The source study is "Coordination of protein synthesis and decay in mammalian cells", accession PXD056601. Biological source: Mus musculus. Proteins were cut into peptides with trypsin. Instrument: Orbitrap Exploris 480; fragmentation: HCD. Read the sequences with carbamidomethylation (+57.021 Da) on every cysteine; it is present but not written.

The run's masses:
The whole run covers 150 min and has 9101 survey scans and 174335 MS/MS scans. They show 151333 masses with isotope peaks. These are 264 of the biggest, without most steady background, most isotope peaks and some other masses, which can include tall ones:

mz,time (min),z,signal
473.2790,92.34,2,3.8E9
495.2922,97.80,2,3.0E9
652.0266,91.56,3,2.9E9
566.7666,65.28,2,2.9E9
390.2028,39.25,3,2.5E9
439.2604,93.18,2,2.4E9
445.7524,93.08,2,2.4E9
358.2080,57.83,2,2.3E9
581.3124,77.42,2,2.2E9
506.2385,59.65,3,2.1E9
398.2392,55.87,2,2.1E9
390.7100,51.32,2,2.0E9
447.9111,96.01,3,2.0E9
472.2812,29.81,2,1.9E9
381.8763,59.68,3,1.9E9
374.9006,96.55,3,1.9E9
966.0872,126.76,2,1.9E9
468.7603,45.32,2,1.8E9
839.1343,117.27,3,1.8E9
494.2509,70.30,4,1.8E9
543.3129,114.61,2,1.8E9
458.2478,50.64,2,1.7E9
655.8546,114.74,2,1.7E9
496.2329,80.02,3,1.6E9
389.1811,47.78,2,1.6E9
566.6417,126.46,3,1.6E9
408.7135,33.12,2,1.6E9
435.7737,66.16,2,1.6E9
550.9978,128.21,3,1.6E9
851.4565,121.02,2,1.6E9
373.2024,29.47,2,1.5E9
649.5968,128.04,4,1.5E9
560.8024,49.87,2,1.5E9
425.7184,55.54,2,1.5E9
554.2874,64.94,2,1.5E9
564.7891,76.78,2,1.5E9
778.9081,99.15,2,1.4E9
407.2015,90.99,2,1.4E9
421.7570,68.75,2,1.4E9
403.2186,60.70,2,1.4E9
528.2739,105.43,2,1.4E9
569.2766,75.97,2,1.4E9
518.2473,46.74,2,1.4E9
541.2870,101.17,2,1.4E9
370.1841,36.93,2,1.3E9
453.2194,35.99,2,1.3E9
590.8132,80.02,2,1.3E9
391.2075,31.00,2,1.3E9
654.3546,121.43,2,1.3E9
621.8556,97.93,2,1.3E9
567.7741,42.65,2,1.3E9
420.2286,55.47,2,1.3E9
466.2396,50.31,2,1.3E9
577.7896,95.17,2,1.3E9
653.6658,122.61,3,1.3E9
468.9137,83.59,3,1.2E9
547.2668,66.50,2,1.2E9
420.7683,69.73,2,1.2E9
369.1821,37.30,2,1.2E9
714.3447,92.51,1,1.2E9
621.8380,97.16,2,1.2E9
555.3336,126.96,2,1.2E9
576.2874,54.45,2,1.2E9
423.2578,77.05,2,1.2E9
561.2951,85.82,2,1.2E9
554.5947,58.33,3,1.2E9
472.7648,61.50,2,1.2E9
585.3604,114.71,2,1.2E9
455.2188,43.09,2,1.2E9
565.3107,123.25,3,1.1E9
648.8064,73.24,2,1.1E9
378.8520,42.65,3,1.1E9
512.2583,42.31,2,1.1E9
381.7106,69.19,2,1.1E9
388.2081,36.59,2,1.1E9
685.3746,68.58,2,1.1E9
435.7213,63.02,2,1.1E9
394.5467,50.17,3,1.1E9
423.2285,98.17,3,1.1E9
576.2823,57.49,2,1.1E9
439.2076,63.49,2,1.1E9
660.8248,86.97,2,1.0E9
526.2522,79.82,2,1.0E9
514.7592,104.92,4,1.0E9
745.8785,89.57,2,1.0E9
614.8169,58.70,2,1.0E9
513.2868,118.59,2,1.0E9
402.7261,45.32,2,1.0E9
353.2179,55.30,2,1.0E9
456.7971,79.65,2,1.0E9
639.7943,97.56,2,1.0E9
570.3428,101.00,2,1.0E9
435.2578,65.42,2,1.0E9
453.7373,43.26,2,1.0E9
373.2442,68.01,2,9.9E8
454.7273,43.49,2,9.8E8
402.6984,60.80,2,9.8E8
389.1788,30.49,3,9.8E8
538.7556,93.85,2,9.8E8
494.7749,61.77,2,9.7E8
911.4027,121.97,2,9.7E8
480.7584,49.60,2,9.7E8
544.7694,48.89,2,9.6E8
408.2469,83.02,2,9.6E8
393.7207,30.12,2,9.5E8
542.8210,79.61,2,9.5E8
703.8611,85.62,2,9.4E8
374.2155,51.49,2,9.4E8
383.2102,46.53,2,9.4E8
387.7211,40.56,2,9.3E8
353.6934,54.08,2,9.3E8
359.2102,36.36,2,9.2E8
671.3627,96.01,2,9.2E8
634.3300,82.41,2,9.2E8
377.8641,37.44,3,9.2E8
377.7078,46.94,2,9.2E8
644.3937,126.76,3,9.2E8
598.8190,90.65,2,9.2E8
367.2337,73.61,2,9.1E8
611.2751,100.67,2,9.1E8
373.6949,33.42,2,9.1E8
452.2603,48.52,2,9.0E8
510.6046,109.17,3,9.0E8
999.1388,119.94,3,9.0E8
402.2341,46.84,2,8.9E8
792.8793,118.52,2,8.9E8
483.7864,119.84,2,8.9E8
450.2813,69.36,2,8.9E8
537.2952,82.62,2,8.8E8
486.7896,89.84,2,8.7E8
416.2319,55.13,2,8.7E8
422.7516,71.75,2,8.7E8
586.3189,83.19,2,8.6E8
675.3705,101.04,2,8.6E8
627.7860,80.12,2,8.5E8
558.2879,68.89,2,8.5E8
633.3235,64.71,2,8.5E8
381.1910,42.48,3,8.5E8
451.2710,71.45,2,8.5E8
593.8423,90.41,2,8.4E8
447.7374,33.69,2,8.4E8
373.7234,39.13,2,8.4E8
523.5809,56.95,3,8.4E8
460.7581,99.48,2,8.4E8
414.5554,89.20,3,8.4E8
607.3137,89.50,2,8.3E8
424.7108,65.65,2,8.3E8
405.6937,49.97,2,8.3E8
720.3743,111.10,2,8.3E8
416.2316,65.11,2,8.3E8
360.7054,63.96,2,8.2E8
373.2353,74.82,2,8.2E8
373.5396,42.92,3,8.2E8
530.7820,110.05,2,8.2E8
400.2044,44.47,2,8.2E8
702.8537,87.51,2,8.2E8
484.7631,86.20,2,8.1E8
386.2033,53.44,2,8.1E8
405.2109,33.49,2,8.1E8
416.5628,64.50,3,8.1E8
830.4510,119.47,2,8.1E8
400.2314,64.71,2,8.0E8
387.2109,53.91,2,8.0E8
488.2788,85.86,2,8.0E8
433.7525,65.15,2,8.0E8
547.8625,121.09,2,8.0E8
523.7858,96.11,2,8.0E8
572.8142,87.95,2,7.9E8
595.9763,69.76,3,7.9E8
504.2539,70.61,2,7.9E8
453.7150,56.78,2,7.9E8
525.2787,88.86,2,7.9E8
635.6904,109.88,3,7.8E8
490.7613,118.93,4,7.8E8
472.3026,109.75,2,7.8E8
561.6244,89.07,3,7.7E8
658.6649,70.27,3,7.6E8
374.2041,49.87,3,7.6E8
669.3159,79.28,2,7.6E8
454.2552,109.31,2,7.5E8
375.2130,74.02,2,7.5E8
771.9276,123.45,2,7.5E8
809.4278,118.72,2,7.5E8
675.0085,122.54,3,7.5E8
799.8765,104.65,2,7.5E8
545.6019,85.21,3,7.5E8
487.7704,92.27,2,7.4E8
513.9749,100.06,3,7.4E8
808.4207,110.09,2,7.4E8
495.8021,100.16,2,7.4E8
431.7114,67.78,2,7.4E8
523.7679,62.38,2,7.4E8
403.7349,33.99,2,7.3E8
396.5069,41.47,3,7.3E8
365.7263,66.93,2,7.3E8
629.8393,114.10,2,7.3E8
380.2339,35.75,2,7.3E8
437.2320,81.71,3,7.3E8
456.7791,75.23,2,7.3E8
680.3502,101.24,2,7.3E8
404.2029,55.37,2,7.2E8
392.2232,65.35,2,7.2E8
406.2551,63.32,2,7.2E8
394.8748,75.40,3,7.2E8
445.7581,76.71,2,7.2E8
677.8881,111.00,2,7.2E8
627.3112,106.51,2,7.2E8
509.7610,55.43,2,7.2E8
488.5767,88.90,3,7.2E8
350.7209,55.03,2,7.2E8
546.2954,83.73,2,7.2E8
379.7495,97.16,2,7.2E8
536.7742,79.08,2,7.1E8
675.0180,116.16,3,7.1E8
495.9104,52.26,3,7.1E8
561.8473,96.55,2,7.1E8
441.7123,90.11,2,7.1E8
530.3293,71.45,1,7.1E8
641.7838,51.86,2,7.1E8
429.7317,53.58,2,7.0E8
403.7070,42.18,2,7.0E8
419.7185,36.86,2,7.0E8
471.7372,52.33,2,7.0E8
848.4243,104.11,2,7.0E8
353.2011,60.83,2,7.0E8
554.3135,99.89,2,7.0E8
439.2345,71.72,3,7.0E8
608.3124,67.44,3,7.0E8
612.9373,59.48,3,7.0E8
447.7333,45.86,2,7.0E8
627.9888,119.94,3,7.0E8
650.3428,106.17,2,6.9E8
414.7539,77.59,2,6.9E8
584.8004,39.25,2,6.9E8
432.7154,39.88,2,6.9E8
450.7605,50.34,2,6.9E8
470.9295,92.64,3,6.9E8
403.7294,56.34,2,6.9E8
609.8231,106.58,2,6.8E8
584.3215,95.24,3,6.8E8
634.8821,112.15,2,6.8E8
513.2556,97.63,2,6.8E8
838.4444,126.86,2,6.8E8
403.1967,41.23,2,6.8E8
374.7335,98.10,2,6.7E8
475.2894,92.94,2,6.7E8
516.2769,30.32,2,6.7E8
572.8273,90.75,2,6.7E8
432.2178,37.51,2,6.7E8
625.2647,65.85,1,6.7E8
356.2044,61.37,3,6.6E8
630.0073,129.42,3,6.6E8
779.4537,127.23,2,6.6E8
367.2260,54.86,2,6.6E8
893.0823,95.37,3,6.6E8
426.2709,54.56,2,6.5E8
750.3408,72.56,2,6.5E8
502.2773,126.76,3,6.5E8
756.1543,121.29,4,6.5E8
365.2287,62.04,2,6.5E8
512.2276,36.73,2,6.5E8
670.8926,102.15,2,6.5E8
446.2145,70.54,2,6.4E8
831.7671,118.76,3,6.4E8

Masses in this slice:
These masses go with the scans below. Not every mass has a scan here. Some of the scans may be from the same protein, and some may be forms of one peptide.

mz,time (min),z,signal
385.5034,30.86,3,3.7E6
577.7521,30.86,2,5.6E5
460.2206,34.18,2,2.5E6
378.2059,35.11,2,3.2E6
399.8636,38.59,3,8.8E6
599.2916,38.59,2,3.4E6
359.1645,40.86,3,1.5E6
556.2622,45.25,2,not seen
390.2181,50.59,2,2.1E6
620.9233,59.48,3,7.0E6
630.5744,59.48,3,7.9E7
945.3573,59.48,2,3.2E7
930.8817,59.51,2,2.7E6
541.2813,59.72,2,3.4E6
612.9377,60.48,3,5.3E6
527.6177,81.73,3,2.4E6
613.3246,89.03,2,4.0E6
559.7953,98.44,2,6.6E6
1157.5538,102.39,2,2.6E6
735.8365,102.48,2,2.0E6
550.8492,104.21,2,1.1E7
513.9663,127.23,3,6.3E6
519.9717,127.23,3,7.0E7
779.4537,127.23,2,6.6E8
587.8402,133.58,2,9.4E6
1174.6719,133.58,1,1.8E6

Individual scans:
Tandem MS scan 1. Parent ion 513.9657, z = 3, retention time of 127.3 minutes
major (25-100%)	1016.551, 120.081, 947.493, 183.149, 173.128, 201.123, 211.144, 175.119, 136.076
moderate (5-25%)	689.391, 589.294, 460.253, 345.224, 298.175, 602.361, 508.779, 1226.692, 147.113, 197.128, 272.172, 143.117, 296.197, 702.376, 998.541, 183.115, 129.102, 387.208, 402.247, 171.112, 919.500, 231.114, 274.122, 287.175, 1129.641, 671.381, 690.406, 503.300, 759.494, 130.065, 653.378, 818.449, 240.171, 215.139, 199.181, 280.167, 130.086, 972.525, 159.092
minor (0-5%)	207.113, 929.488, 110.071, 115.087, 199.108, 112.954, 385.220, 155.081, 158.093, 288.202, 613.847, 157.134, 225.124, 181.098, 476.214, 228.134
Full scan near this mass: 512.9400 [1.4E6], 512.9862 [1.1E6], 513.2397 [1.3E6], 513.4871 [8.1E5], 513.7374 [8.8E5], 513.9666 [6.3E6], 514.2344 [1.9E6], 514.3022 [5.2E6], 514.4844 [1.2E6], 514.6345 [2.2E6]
Ions assigned:
120.081 → immonium F
158.093 → y1-NH3
173.128 → a2
175.119 → y1
181.098 → int PT(-h2o)
183.115 → b2-H2O
183.149 → int LP-CO
201.123 → b2
211.144 → int LP
228.134 → int LN
231.114 → int T(-h2o)F
280.167 → int SLP-H2O
288.202 → y2
296.197 → b3-H2O
298.175 → int SLP
385.220 → y3-NH3
402.247 → y3
460.253 → y8 2+
508.779 → y9 2+
602.361 → y5
613.847 → y11 2+
671.381 → y6-H2O
689.391 → y6
818.449 → y7-H2O
919.500 → y8
998.541 → y9-H2O
1016.551 → y9
1129.641 → y10
1226.692 → y11
Best match: ISLPLPT(-h2o)FSSLNLR
Estimated confidence: low
Alternative assignments: ISLPLPTFS(-h2o)SLNLR (very low)
Localization is not certain.
Protein: Vimentin (Vim, P20152), if the peptide is right

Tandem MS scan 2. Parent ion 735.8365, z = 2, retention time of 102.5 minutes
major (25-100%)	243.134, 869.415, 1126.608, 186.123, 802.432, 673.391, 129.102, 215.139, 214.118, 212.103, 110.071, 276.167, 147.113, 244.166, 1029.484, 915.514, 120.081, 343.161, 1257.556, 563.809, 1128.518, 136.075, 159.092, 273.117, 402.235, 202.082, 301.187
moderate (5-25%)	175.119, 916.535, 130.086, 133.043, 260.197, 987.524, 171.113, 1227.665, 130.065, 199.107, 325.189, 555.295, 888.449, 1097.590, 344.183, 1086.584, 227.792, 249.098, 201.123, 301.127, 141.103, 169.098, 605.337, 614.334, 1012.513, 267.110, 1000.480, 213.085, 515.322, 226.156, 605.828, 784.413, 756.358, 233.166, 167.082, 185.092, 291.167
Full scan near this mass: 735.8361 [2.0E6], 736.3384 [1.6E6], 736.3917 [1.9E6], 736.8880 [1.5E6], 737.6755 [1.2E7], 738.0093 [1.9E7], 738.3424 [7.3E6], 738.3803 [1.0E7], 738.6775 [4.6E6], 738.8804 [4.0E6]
Ions assigned:
120.081 → immonium F
133.043 → immonium C(cam)
175.119 → y1
186.123 → a2
214.118 → b2
276.167 → y2
343.161 → b3
869.415 → y7
1128.518 → y9
1257.556 → y10
Best match: NVEVCPFSFDTR
Estimated confidence: high
Alternative assignments: nothing close
Protein: Targeting protein for Xklp2 (Tpx2, A2APB8)

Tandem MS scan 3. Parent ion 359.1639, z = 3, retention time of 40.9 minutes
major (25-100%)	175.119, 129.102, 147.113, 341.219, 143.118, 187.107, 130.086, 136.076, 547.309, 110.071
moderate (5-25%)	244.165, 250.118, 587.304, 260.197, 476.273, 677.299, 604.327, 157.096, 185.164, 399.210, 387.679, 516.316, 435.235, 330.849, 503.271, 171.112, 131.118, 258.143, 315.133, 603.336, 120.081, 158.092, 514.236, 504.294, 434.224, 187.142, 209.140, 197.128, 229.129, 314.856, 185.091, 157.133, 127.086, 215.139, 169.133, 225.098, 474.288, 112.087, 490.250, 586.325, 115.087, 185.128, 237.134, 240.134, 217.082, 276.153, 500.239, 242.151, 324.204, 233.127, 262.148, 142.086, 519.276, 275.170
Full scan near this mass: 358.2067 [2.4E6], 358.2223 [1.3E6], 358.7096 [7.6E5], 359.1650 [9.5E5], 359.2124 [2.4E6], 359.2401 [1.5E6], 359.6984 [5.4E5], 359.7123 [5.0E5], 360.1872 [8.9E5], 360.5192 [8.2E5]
Ions assigned:
110.071 → immonium H
112.087 → immonium R-NH3
136.076 → immonium Y
158.092 → y1-NH3
175.119 → y1
187.107 → a2
262.148 → y2
387.679 → y6 2+
399.210 → y3
514.236 → y4
677.299 → y5
Best match: DVSPYDHSR
Estimated confidence: very high
Alternative assignments: nothing close
Protein: Tyrosine-protein phosphatase non-receptor type 2 (Ptpn2, Q06180)

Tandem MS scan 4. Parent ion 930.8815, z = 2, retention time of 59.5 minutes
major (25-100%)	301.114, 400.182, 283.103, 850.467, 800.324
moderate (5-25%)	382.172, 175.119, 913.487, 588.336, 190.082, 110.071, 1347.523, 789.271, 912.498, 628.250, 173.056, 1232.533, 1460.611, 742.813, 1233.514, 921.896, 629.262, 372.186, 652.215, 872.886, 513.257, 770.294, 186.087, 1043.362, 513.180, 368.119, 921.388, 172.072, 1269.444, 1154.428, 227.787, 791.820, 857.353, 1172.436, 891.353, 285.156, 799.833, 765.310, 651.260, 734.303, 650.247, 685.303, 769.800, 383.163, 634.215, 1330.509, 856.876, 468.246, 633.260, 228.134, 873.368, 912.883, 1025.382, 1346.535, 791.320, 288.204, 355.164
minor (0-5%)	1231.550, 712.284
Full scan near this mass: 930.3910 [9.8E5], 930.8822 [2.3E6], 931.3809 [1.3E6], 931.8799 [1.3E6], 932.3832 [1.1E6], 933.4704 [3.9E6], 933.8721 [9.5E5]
Ions assigned:
110.071 → immonium H
173.056 → b2
186.087 → int GQ
228.134 → int QV
283.103 → b3-H2O
285.156 → int GQV
301.114 → b3
368.119 → int HDD
372.186 → a4
382.172 → b4-H2O
383.163 → b4-NH3
400.182 → b4
513.257 → b5
628.250 → y5
734.303 → b13-H2O 2+
765.310 → y6
791.820 → b14-H2O 2+
857.353 → b15 2+
873.368 → y15 2+
1233.514 → b11
1330.509 → y11-H2O
Best match: DGQVINETSQHHDDLE, carrying an aluminium ion in place of three protons (+23.958 Da) at an undetermined site
Estimated confidence: high
Alternative assignments: nothing close
Protein: Vimentin (Vim, P20152)

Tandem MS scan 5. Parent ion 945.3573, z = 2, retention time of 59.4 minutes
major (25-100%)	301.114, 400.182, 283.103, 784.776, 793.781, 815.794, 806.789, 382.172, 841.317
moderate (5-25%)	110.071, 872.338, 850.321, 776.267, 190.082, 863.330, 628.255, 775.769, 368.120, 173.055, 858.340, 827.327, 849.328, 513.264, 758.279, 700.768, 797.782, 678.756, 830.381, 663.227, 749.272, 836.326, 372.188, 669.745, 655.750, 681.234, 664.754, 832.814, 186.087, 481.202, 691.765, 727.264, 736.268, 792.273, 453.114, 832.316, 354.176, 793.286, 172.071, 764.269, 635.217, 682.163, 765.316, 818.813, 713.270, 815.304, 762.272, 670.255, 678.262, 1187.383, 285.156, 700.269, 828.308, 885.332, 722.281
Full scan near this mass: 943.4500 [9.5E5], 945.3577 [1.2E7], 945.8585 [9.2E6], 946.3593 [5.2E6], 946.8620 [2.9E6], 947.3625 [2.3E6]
Against scan 4, this peptide measures about 28.95 Da heavier. Recurring here: scan 4's b2, b3, b4, b5, y5 and y6.
Ions assigned:
110.071 → immonium H
173.055 → b2
186.087 → int GQ
283.103 → b3-H2O
285.156 → int GQV
301.114 → b3
368.120 → int HDD
372.188 → a4
382.172 → b4-H2O
400.182 → b4
481.202 → int HDDL
513.264 → b5
628.255 → y5
700.269 → b12 2+
765.316 → y6
850.321 → y14-H2O 2+
Best match: DGQVINETSQHHDDLE with an iron(III) ion in place of three protons (+52.911 Da); the site is not settled
Estimated confidence: high
Alternative assignments: nothing close
Protein: Vimentin (Vim, P20152)

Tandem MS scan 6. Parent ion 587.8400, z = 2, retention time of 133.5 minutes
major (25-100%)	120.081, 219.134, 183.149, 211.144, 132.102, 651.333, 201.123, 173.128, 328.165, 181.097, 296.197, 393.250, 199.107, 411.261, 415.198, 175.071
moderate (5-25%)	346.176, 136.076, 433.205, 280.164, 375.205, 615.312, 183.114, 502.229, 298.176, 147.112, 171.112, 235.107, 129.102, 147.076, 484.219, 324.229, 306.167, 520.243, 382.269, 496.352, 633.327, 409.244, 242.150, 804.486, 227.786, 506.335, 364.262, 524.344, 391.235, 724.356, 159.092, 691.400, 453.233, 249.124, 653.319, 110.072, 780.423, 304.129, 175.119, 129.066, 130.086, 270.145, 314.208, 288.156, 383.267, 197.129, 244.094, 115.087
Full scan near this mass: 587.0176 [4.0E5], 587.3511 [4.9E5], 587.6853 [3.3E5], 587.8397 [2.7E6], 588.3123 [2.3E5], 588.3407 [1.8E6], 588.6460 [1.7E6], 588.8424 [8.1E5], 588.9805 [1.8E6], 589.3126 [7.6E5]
Ions assigned:
120.081 → immonium F
132.102 → y1
147.076 → int SS-CO
171.112 → int PT-CO
173.128 → a2
175.071 → int SS
181.097 → int PT-H2O
183.114 → b2-H2O
183.149 → int LP-CO
199.107 → int PT
201.123 → b2
211.144 → int LP
219.134 → y2
235.107 → int FS
249.124 → int TF
280.164 → int SLP-H2O
288.156 → y3-H2O
296.197 → b3-H2O
298.176 → int SLP
306.167 → y3
314.208 → b3
324.229 → int LPL
328.165 → int PTF-H2O
346.176 → int PTF
383.267 → a4
393.250 → b4-H2O
409.244 → int PLPT
411.261 → b4
433.205 → int PTFS
453.233 → y4
496.352 → a5
506.335 → b5-H2O
520.243 → int PTFSS
524.344 → b5
633.327 → y6-H2O
651.333 → y6
Best match: ISLPLPTFSSL
Estimated confidence: very high
Alternative assignments: nothing close
Protein: Vimentin (Vim, P20152)

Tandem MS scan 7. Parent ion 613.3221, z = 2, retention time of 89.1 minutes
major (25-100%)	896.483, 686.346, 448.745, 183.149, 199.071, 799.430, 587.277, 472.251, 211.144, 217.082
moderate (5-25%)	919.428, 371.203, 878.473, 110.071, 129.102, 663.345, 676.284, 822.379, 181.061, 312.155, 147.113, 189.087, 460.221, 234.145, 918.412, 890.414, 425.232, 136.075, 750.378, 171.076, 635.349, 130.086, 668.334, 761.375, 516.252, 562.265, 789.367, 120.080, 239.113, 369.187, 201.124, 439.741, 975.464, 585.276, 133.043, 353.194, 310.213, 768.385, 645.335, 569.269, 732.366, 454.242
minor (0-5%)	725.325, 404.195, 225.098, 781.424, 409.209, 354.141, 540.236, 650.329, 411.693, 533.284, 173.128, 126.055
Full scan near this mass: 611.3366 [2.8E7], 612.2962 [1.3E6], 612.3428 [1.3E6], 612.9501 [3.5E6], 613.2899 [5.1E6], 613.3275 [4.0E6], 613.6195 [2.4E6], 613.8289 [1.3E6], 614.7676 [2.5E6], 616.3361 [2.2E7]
Ions assigned:
110.071 → immonium H
129.102 → y1-H2O
130.086 → y1-NH3
147.113 → y1
173.128 → int SL-CO
183.149 → int LP-CO
189.087 → a2
199.071 → b2-H2O
201.124 → int SL
211.144 → int LP
217.082 → b2
225.098 → int HS
234.145 → y2
239.113 → int TH
310.213 → int PLV
312.155 → b3-H2O
353.194 → y3-H2O
354.141 → int DTH
371.203 → y3
409.209 → b4-H2O
439.741 → y8-H2O 2+
448.745 → y8 2+
454.242 → y4-H2O
472.251 → y4
569.269 → y5-H2O
587.277 → y5
663.345 → int PLVDTH
668.334 → y6-H2O
686.346 → y6
781.424 → y7-H2O
799.430 → y7
878.473 → y8-H2O
896.483 → y8
Best match: ESLPLVDTHSK
Estimated confidence: very high
Alternative assignments: nothing close
Protein: Vimentin (Vim, P20152)

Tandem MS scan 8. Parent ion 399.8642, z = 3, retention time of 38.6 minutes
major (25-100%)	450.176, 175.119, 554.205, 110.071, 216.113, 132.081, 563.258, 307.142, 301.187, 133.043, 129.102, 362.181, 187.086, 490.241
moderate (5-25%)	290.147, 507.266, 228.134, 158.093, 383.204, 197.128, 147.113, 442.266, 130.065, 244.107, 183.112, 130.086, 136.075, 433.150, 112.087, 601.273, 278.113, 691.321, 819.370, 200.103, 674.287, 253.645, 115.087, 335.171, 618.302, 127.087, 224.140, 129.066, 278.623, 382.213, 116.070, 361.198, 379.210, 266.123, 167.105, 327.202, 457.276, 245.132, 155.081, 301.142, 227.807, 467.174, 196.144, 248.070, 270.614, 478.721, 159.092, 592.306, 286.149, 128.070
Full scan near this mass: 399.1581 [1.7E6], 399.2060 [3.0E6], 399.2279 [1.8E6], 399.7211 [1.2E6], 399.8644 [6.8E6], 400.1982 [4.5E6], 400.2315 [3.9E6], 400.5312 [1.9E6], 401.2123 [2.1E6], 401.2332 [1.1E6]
Ions assigned:
110.071 → immonium H
112.087 → immonium R-NH3
133.043 → immonium C(cam)
158.093 → y1-NH3
175.119 → y1
224.140 → b2-H2O
245.132 → b4-H2O 2+
290.147 → y2
361.198 → b3-H2O
362.181 → b3-NH3
379.210 → b3
433.150 → y3-NH3
450.176 → y3
478.721 → y7 2+
490.241 → b4-NH3
507.266 → b4
563.258 → y4
618.302 → b5-NH3
674.287 → y5-NH3
691.321 → y5
819.370 → y6
Best match: QIHQQLCDR
Estimated confidence: very high
Alternative assignments: nothing close
Protein: Tubulin-specific chaperone D (Tbcd, Q8BYA0)

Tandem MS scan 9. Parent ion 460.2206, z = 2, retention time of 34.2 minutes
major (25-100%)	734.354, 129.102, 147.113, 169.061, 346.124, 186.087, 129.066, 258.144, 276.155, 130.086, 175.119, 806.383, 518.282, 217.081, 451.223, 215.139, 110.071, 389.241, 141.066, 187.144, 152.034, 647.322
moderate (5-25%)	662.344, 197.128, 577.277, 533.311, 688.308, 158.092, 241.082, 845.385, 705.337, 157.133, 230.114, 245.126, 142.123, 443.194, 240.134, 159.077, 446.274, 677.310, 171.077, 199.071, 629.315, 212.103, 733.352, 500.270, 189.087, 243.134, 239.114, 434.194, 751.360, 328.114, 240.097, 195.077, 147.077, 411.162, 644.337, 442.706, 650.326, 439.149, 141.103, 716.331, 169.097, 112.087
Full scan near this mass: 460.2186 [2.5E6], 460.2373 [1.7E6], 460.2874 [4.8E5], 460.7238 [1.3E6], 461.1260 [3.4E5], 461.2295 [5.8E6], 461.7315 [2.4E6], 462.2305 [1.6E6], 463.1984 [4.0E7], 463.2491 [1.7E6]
Ions assigned:
129.102 → y1-H2O
130.086 → y1-NH3
147.113 → y1
215.139 → a2
243.134 → b2
258.144 → y2-H2O
276.155 → y2
451.223 → parent-H2O 2+
677.310 → y6
Best match: ELDASQEK
Estimated confidence: moderate
Alternative assignments: AQSDELEK (very low)
More than one sequence is compatible with the scan.
Protein: Neuron navigator 2 (Nav2, V9GXT3), if the peptide is right

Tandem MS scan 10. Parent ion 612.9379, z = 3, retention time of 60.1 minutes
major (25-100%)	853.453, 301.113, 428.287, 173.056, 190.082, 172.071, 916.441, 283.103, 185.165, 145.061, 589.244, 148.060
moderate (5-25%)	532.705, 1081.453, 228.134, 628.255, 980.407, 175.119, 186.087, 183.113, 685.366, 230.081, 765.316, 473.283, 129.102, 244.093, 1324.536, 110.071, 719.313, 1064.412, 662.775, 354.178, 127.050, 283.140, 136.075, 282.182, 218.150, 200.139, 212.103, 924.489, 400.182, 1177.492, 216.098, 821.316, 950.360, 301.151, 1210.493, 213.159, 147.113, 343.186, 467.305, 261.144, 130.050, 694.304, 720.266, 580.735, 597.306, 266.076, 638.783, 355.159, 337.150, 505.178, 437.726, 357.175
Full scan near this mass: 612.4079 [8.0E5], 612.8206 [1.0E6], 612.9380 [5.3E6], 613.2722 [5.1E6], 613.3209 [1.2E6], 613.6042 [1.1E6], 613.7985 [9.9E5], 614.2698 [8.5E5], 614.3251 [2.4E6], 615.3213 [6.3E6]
Compared with scan 4, this peptide measures about 23.96 Da lighter. Shared peaks include that scan's b2, b3, b4, y5 and y6.
Ions assigned:
110.071 → immonium H
130.050 → y1-H2O
145.061 → a2
148.060 → y1
173.056 → b2
261.144 → y2
283.103 → b3-H2O
301.113 → b3
357.175 → int INE
400.182 → b4
505.178 → int HHDD
628.255 → y5
662.775 → y11 2+
719.313 → y12 2+
765.316 → y6
980.407 → y8
1081.453 → y9
1210.493 → y10
1324.536 → y11
Best match: DGQVINETSQHHDDLE
Estimated confidence: very high
Alternative assignments: nothing close
Protein: Vimentin (Vim, P20152)
Looks chimeric with: AGTAAPAPDGLAGR, 2+, precursor 612.82. Ions: y1 175.119, b4 301.151, y5 473.283, y7 685.366, y9 853.453, y10 924.489

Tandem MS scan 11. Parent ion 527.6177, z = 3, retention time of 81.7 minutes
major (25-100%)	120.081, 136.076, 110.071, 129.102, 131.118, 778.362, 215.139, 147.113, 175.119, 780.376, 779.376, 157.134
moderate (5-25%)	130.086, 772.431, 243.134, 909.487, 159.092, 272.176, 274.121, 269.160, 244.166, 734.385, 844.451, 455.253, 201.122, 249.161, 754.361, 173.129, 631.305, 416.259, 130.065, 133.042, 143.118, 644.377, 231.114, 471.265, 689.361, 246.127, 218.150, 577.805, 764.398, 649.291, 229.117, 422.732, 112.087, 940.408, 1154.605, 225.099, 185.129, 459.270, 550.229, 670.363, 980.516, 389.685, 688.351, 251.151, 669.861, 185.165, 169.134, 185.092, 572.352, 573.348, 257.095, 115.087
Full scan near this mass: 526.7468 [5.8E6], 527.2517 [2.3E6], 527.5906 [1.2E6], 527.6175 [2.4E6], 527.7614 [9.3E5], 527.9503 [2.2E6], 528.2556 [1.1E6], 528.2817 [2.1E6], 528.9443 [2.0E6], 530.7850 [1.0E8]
Ions assigned:
110.071 → immonium H
112.087 → immonium R-NH3
175.119 → y1
215.139 → a2
243.134 → b2
416.259 → y3
455.253 → y7 2+
577.805 → y10 2+
644.377 → y5
669.861 → y12 2+
670.363 → y12 2+ isotope
734.385 → y13 2+
772.431 → y6
909.487 → y7
980.516 → y8
1154.605 → y10
Best match: LEALSSAHQLDQLR
Estimated confidence: very high
Alternative assignments: nothing close
Protein: Neuron navigator 2 (Nav2, V9GXT3)

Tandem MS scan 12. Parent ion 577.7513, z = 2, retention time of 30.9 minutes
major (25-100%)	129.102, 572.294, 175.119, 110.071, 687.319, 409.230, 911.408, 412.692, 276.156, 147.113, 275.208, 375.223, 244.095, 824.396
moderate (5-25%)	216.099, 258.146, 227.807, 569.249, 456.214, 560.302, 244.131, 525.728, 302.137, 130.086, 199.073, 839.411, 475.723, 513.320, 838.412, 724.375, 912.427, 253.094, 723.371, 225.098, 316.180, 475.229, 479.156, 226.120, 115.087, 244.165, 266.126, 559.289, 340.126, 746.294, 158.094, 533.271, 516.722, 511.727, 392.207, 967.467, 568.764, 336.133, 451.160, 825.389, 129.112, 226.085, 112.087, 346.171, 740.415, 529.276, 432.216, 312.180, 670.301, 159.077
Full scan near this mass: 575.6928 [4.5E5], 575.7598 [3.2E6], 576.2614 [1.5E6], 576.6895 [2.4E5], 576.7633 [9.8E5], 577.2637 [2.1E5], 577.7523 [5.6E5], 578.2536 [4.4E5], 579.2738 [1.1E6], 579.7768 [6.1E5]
Ions assigned:
110.071 → immonium H
112.087 → immonium R-NH3
129.112 → immonium R
158.094 → y1-NH3
175.119 → y1
216.099 → a2
225.098 → int SH
226.085 → b2-H2O
244.095 → b2
253.094 → int HD
312.180 → y2
340.126 → int SHD
392.207 → y3-NH3
409.230 → y3
412.692 → y6 2+
451.160 → b4-NH3
456.214 → y7 2+
511.727 → y8-H2O 2+
569.249 → parent-NH3 2+
572.294 → y4
670.301 → y5-NH3
687.319 → y5
824.396 → y6
911.408 → y7
Best match: NESHDYPHR
Estimated confidence: very high
Alternative assignments: nothing close
Protein: Tyrosine-protein phosphatase non-receptor type 2 (Ptpn2, Q06180)

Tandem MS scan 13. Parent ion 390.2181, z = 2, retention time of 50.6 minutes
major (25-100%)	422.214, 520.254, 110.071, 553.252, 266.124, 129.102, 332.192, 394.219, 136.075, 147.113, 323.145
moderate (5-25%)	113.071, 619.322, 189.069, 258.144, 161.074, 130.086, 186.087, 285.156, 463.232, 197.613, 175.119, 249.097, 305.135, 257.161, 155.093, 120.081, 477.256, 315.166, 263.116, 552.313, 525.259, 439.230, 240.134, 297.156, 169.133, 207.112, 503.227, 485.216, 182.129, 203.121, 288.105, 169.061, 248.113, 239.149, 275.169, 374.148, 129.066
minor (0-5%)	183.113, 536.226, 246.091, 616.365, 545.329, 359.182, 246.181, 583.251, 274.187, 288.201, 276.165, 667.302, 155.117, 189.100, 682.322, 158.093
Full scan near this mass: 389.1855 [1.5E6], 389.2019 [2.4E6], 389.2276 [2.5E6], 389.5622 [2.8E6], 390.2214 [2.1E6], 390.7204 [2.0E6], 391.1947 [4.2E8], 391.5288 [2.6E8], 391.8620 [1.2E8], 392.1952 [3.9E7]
Ions assigned:
129.102 → y1-H2O
130.086 → y1-NH3
136.075 → immonium Y
147.113 → y1
207.112 → a2
246.181 → y2
545.329 → y5
616.365 → y6
Best match: YAAVEVK
Estimated confidence: low
Alternative assignments: YAGDIIK (very low)
More than one sequence is compatible with the scan.
Protein: Targeting protein for Xklp2 (Tpx2, A2APB8), if the peptide is right

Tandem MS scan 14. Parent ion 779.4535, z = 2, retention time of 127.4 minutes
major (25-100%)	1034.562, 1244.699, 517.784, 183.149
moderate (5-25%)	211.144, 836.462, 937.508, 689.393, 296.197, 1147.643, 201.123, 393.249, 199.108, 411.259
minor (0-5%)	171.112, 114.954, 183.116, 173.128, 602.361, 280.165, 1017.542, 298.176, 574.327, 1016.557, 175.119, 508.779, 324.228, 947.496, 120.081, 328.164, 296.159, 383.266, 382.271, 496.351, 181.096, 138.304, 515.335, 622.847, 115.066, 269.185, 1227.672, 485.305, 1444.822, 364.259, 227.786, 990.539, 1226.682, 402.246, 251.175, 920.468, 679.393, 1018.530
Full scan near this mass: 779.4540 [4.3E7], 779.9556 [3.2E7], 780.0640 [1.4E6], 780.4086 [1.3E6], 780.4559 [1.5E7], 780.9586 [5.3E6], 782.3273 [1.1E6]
Compared with scan 6, this peptide measures about 383.23 Da heavier. Shared peaks include scan 6's b2 and b4. Shifted by that mass: that scan's y1 to 515.335 (y4 here), y2 to 602.361 (y5 here), y3 to 689.393 (y6 here), y4 to 836.462 (y7 here), y6 to 1034.562 (y9 here).
Ions assigned:
120.081 → immonium F
171.112 → int PT-CO
173.128 → a2
175.119 → y1
181.096 → int PT-H2O
183.149 → int LP-CO
199.108 → int PT
201.123 → b2
211.144 → int LP
280.165 → int SLP-H2O
296.197 → b3-H2O
298.176 → int SLP
324.228 → int LPL
383.266 → a4
393.249 → b4-H2O
402.246 → y3
411.259 → b4
508.779 → y9-H2O 2+
515.335 → y4
517.784 → y9 2+
574.327 → y10 2+
602.361 → y5
622.847 → y11 2+
679.393 → y12 2+
689.393 → y6
836.462 → y7
937.508 → y8
1016.557 → y9-H2O
1017.542 → y9-NH3
1034.562 → y9
1147.643 → y10
1226.682 → y11-H2O
1227.672 → y11-NH3
1244.699 → y11
1444.822 → y13
Best match: ISLPLPTFSSLNLR
Estimated confidence: very high
Alternative assignments: nothing close
Protein: Vimentin (Vim, P20152)

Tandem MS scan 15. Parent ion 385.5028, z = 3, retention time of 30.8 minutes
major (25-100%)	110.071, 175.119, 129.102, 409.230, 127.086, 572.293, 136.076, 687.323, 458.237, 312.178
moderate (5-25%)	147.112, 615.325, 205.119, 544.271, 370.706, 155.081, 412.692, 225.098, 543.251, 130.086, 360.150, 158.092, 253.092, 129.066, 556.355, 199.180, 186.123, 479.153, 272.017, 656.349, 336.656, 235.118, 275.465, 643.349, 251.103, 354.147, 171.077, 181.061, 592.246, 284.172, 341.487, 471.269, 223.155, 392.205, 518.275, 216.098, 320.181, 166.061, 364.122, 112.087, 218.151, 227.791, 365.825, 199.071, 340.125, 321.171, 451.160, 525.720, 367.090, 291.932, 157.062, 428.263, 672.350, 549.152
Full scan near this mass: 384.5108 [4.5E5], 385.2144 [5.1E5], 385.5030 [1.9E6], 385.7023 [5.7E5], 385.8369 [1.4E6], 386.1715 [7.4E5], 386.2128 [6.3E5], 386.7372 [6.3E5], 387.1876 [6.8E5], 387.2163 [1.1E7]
Same neutral mass as scan 12, at another charge and at about the same time. The peaks in common include scan 12's y1, y2, y3, y4, y5 and y6 2+.
Ions assigned:
110.071 → immonium H
112.087 → immonium R-NH3
136.076 → immonium Y
158.092 → y1-NH3
175.119 → y1
205.119 → y3 2+
216.098 → a2
225.098 → int SH
235.118 → int PH
253.092 → int HD
275.465 → y6 3+
312.178 → y2
340.125 → int SHD
392.205 → y3-NH3
409.230 → y3
412.692 → y6 2+
451.160 → b4-NH3
572.293 → y4
687.323 → y5
Best match: NESHDYPHR
Estimated confidence: very high
Alternative assignments: nothing close
Protein: Tyrosine-protein phosphatase non-receptor type 2 (Ptpn2, Q06180)

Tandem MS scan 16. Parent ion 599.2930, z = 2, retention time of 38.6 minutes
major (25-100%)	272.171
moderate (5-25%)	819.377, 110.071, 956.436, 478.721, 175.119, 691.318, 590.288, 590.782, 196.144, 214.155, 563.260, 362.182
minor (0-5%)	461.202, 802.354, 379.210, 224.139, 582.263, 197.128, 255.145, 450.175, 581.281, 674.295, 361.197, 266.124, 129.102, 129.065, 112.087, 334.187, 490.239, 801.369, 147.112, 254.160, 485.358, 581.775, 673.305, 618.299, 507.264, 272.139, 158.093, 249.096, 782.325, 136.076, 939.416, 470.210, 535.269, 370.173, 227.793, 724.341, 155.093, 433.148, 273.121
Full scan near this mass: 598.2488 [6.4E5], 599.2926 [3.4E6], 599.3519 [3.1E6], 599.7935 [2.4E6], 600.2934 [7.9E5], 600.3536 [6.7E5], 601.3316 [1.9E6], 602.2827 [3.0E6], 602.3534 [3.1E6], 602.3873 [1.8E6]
Same neutral mass as scan 8, in a different charge state and at about the same time. Shared peaks include that scan's b3, b4, y1, y3, y4, y5, y6 and y7 2+.
Ions assigned:
110.071 → immonium H
112.087 → immonium R-NH3
158.093 → y1-NH3
175.119 → y1
214.155 → a2
224.139 → b2-H2O
266.124 → int HQ
273.121 → y2-NH3
361.197 → b3-H2O
362.182 → b3-NH3
379.210 → b3
433.148 → y3-NH3
450.175 → y3
470.210 → y7-NH3 2+
478.721 → y7 2+
490.239 → b4-NH3
507.264 → b4
563.260 → y4
590.288 → parent-H2O 2+
590.782 → parent-NH3 2+
618.299 → b5-NH3
673.305 → y5-H2O
674.295 → y5-NH3
691.318 → y5
801.369 → y6-H2O
802.354 → y6-NH3
819.377 → y6
939.416 → y7-NH3
956.436 → y7
Best match: QIHQQLCDR
Estimated confidence: very high
Alternative assignments: nothing close
Protein: Tubulin-specific chaperone D (Tbcd, Q8BYA0)

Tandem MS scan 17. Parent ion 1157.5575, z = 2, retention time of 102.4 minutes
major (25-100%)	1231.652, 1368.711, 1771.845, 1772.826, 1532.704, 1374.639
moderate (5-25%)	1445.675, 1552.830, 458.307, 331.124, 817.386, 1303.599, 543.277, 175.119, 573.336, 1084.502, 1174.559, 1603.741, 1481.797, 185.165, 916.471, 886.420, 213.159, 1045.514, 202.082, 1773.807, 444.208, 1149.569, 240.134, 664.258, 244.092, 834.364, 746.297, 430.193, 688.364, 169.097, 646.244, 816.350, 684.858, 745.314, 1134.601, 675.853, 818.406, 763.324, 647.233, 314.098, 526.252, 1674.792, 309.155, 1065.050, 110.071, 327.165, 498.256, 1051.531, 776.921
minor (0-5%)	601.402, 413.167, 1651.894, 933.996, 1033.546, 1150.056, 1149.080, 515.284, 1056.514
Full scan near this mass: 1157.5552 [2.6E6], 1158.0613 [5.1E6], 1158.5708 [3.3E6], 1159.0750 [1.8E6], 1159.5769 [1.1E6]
Ions assigned:
175.119 → y1
185.165 → a2
213.159 → b2
240.134 → int PAA
327.165 → int PAAS
331.124 → int SNE
444.208 → int LSNE
458.307 → y4
515.284 → a5
526.252 → b5-NH3
543.277 → b5
573.336 → y5
688.364 → y6
886.420 → y17 2+
916.471 → y8
1045.514 → y9
1174.559 → y10
1303.599 → y11
1374.639 → y12
1445.675 → y13
1532.704 → y14
1603.741 → y15
1674.792 → y16
1771.845 → y17
Best match: VLSNEPAASAAEEEVEDDALVR
Estimated confidence: very high
Alternative assignments: nothing close
Protein: Tubulin-specific chaperone D (Tbcd, Q8BYA0)

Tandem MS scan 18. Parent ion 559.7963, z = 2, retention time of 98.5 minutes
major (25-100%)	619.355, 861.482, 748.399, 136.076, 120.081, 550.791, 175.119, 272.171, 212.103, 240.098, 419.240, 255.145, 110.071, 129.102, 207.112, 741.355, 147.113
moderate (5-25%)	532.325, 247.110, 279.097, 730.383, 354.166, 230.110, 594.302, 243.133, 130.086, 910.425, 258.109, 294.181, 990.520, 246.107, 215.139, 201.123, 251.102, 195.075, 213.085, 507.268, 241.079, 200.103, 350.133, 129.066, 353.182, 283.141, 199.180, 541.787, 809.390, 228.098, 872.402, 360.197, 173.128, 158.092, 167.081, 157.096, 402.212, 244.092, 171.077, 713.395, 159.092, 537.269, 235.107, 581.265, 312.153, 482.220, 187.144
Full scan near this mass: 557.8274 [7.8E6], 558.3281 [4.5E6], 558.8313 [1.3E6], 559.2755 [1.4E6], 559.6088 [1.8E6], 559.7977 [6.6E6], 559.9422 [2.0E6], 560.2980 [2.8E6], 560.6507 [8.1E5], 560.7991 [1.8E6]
Ions assigned:
120.081 → immonium F
158.092 → y1-NH3
173.128 → int SL-CO
175.119 → y1
201.123 → int SL
215.139 → int EL-CO
230.110 → a2
240.098 → b2-H2O
241.079 → b2-NH3
243.133 → int EL
255.145 → y2-NH3
258.109 → b2
272.171 → y2
353.182 → b3-H2O
354.166 → b3-NH3
402.212 → y3-NH3
419.240 → y3
482.220 → b4-H2O
532.325 → y4
550.791 → parent-H2O 2+
619.355 → y5
730.383 → y6-H2O
748.399 → y6
861.482 → y7
990.520 → y8
Best match: QELESLFPR
Estimated confidence: very high
Alternative assignments: nothing close
Protein: Tubulin-specific chaperone D (Tbcd, Q8BYA0)
Looks chimeric with: AYDYLIQNTSFANR, 3+, precursor 559.27. Ions: b2 235.107, b3 350.133, y3 360.197, y4 507.268, y5 594.302, y7 809.390

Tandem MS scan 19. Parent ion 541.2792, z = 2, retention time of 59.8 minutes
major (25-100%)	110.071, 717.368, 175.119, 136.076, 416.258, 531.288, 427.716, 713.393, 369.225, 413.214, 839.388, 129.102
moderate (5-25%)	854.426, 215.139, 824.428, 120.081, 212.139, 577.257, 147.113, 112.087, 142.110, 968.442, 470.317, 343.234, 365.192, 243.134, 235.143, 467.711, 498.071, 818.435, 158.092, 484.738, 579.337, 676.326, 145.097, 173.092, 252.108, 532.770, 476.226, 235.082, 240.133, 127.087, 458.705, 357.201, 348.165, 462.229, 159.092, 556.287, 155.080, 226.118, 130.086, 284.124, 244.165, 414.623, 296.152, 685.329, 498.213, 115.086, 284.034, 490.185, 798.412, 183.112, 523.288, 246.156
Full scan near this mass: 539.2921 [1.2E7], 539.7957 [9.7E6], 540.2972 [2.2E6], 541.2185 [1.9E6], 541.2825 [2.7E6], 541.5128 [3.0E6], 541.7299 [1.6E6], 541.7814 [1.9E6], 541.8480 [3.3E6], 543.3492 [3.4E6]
Ions assigned:
110.071 → immonium H
112.087 → immonium R-NH3
158.092 → y1-NH3
159.092 → immonium W
175.119 → y1
348.165 → b3-NH3
365.192 → b3
416.258 → y4
427.716 → y7 2+
476.226 → y8-NH3 2+
484.738 → y8 2+
531.288 → y5
532.770 → parent-NH3 2+
717.368 → y6
854.426 → y7
Best match: INHWDGAIR
Estimated confidence: very high
Alternative assignments: nothing close
Protein: Tubulin-specific chaperone D (Tbcd, Q8BYA0)

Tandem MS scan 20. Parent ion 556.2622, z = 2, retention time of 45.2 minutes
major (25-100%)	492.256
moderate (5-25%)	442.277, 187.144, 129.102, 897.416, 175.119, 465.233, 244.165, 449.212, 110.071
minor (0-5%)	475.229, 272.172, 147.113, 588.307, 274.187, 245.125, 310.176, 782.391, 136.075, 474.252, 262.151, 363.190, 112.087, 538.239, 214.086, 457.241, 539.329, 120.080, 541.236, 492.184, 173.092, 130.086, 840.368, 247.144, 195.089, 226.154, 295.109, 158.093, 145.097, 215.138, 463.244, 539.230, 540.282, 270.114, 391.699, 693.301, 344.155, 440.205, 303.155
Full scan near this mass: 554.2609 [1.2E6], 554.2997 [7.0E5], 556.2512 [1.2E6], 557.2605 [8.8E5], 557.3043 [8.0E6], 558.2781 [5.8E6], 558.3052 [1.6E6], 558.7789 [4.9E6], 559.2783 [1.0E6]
Ions assigned:
112.087 → immonium R-NH3
120.080 → immonium F
129.102 → y1-H2O
130.086 → y1-NH3
145.097 → a2
147.113 → y1
173.092 → b2
244.165 → a3
463.244 → y3
693.301 → y5
840.368 → y6
Best match: TAVFDDCRK
Estimated confidence: high
Alternative assignments: nothing close
Protein: Syntaxin-binding protein 3 (Stxbp3, Q60770)

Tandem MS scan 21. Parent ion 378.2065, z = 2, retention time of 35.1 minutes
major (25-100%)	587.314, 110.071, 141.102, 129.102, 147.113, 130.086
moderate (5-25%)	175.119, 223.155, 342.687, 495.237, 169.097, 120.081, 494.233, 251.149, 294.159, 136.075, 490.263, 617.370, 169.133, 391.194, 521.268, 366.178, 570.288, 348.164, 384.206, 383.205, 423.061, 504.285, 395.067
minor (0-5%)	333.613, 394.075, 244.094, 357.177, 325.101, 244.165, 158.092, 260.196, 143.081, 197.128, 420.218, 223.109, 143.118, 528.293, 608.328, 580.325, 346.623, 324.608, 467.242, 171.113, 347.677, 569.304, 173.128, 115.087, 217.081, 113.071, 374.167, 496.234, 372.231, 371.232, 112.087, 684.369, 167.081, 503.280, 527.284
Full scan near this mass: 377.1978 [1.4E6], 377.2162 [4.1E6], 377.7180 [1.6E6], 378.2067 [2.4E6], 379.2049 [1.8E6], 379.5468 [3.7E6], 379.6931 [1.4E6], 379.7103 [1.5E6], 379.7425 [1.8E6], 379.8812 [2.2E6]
Ions assigned:
112.087 → immonium R-NH3
141.102 → a2
158.092 → y1-NH3
169.097 → b2
175.119 → y1
294.159 → y5 2+
342.687 → y6 2+
374.167 → y3-NH3
391.194 → y3
490.263 → y4
569.304 → y5-H2O
570.288 → y5-NH3
587.314 → y5
684.369 → y6
Best match: APPVSER
Estimated confidence: very high
Alternative assignments: nothing close
Protein: Syntaxin-binding protein 3 (Stxbp3, Q60770)

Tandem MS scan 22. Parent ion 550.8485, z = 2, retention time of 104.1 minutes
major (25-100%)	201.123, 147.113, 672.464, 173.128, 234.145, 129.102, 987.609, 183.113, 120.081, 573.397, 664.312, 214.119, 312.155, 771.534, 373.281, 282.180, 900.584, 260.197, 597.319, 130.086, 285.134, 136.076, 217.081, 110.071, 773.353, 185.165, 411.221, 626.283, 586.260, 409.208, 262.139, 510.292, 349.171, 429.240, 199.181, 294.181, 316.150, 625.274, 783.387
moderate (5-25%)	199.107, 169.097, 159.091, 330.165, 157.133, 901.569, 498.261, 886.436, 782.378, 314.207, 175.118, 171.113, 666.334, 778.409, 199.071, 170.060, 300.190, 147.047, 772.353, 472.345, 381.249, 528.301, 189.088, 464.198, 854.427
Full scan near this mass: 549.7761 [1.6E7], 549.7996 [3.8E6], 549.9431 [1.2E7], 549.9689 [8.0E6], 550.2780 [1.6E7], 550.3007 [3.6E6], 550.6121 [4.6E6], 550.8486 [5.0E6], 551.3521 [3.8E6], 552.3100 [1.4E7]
Ions assigned:
129.102 → y1-H2O
130.086 → y1-NH3
147.113 → y1
173.128 → a2
183.113 → b2-H2O
189.088 → int SE-CO
199.071 → int SE-H2O
201.123 → b2
217.081 → int SE
260.197 → y2
282.180 → int VVT-H2O
300.190 → int VVT
312.155 → b3-H2O
314.207 → int TVI
316.150 → int SEV
330.165 → b3
373.281 → y3
411.221 → b4-H2O
472.345 → y4
510.292 → b5-H2O
528.301 → b5
573.397 → y5
672.464 → y6
771.534 → y7
900.584 → y8
987.609 → y9
Best match: LSEVVTVILK
Estimated confidence: very high
Alternative assignments: nothing close
Protein: Tubulin-specific chaperone D (Tbcd, Q8BYA0)

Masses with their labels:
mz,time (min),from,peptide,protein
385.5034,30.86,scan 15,NESHDYPHR,Ptpn2
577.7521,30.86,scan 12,NESHDYPHR,Ptpn2
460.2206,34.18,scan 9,ELDASQEK (uncertain),"Nav2, if the peptide is right"
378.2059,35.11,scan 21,APPVSER,Stxbp3
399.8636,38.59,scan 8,QIHQQLCDR,Tbcd
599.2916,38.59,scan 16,QIHQQLCDR,Tbcd
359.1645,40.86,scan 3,DVSPYDHSR,Ptpn2
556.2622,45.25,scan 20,TAVFDDCRK,Stxbp3
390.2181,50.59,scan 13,YAAVEVK (uncertain),"Tpx2, if the peptide is right"
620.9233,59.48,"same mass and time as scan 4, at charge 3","DGQVINETSQHHDDLE, carrying an aluminium ion in place of three protons (+23.958 Da) at an undetermined site",Vim
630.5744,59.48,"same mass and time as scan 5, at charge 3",DGQVINETSQHHDDLE with an iron(III) ion in place of three protons (+52.911 Da); the site is not settled,Vim
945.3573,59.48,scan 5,"DGQVINETSQHHDDLE, carrying an iron(III) ion in place of three protons (+52.911 Da) at an undetermined site",Vim
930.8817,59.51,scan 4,"DGQVINETSQHHDDLE and an aluminium ion in place of three protons (+23.958 Da), position not fixed by the fragments",Vim
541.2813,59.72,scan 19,INHWDGAIR,Tbcd
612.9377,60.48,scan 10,DGQVINETSQHHDDLE,Vim
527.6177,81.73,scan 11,LEALSSAHQLDQLR,Nav2
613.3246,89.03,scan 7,ESLPLVDTHSK,Vim
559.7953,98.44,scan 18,QELESLFPR,Tbcd
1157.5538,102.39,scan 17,VLSNEPAASAAEEEVEDDALVR,Tbcd
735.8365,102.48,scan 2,NVEVCPFSFDTR,Tpx2
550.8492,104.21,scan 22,LSEVVTVILK,Tbcd
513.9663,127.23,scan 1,ISLPLPT(-h2o)FSSLNLR (uncertain),"Vim, if the peptide is right"
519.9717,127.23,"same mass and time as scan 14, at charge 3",ISLPLPTFSSLNLR,Vim
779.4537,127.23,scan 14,ISLPLPTFSSLNLR,Vim
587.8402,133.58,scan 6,ISLPLPTFSSL,Vim
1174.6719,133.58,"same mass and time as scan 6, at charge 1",ISLPLPTFSSL,Vim

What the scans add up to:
- Scans 3, 12 and 15: 2 peptides of Tyrosine-protein phosphatase non-receptor type 2 (Ptpn2, Q06180). These scans cover residues 27-35 and 50-58 of its 406 residues.
- Scans 4, 5, 6, 7, 10 and 14: 4 peptides of Vimentin (Vim, P20152). These scans cover residues 411-424, 429-439 and 451-466 of its 466 residues. Scan 1 may belong here too.
- Scans 8, 16, 17, 18, 19 and 22: 5 peptides of Tubulin-specific chaperone D (Tbcd, Q8BYA0). These scans cover residues 2-23, 439-448, 574-582, 659-667 and 946-954 of its 1196 residues.
- Scans 20 and 21: 2 peptides of Syntaxin-binding protein 3 (Stxbp3, Q60770). These scans cover residues 2-8 and 20-28 of its 592 residues.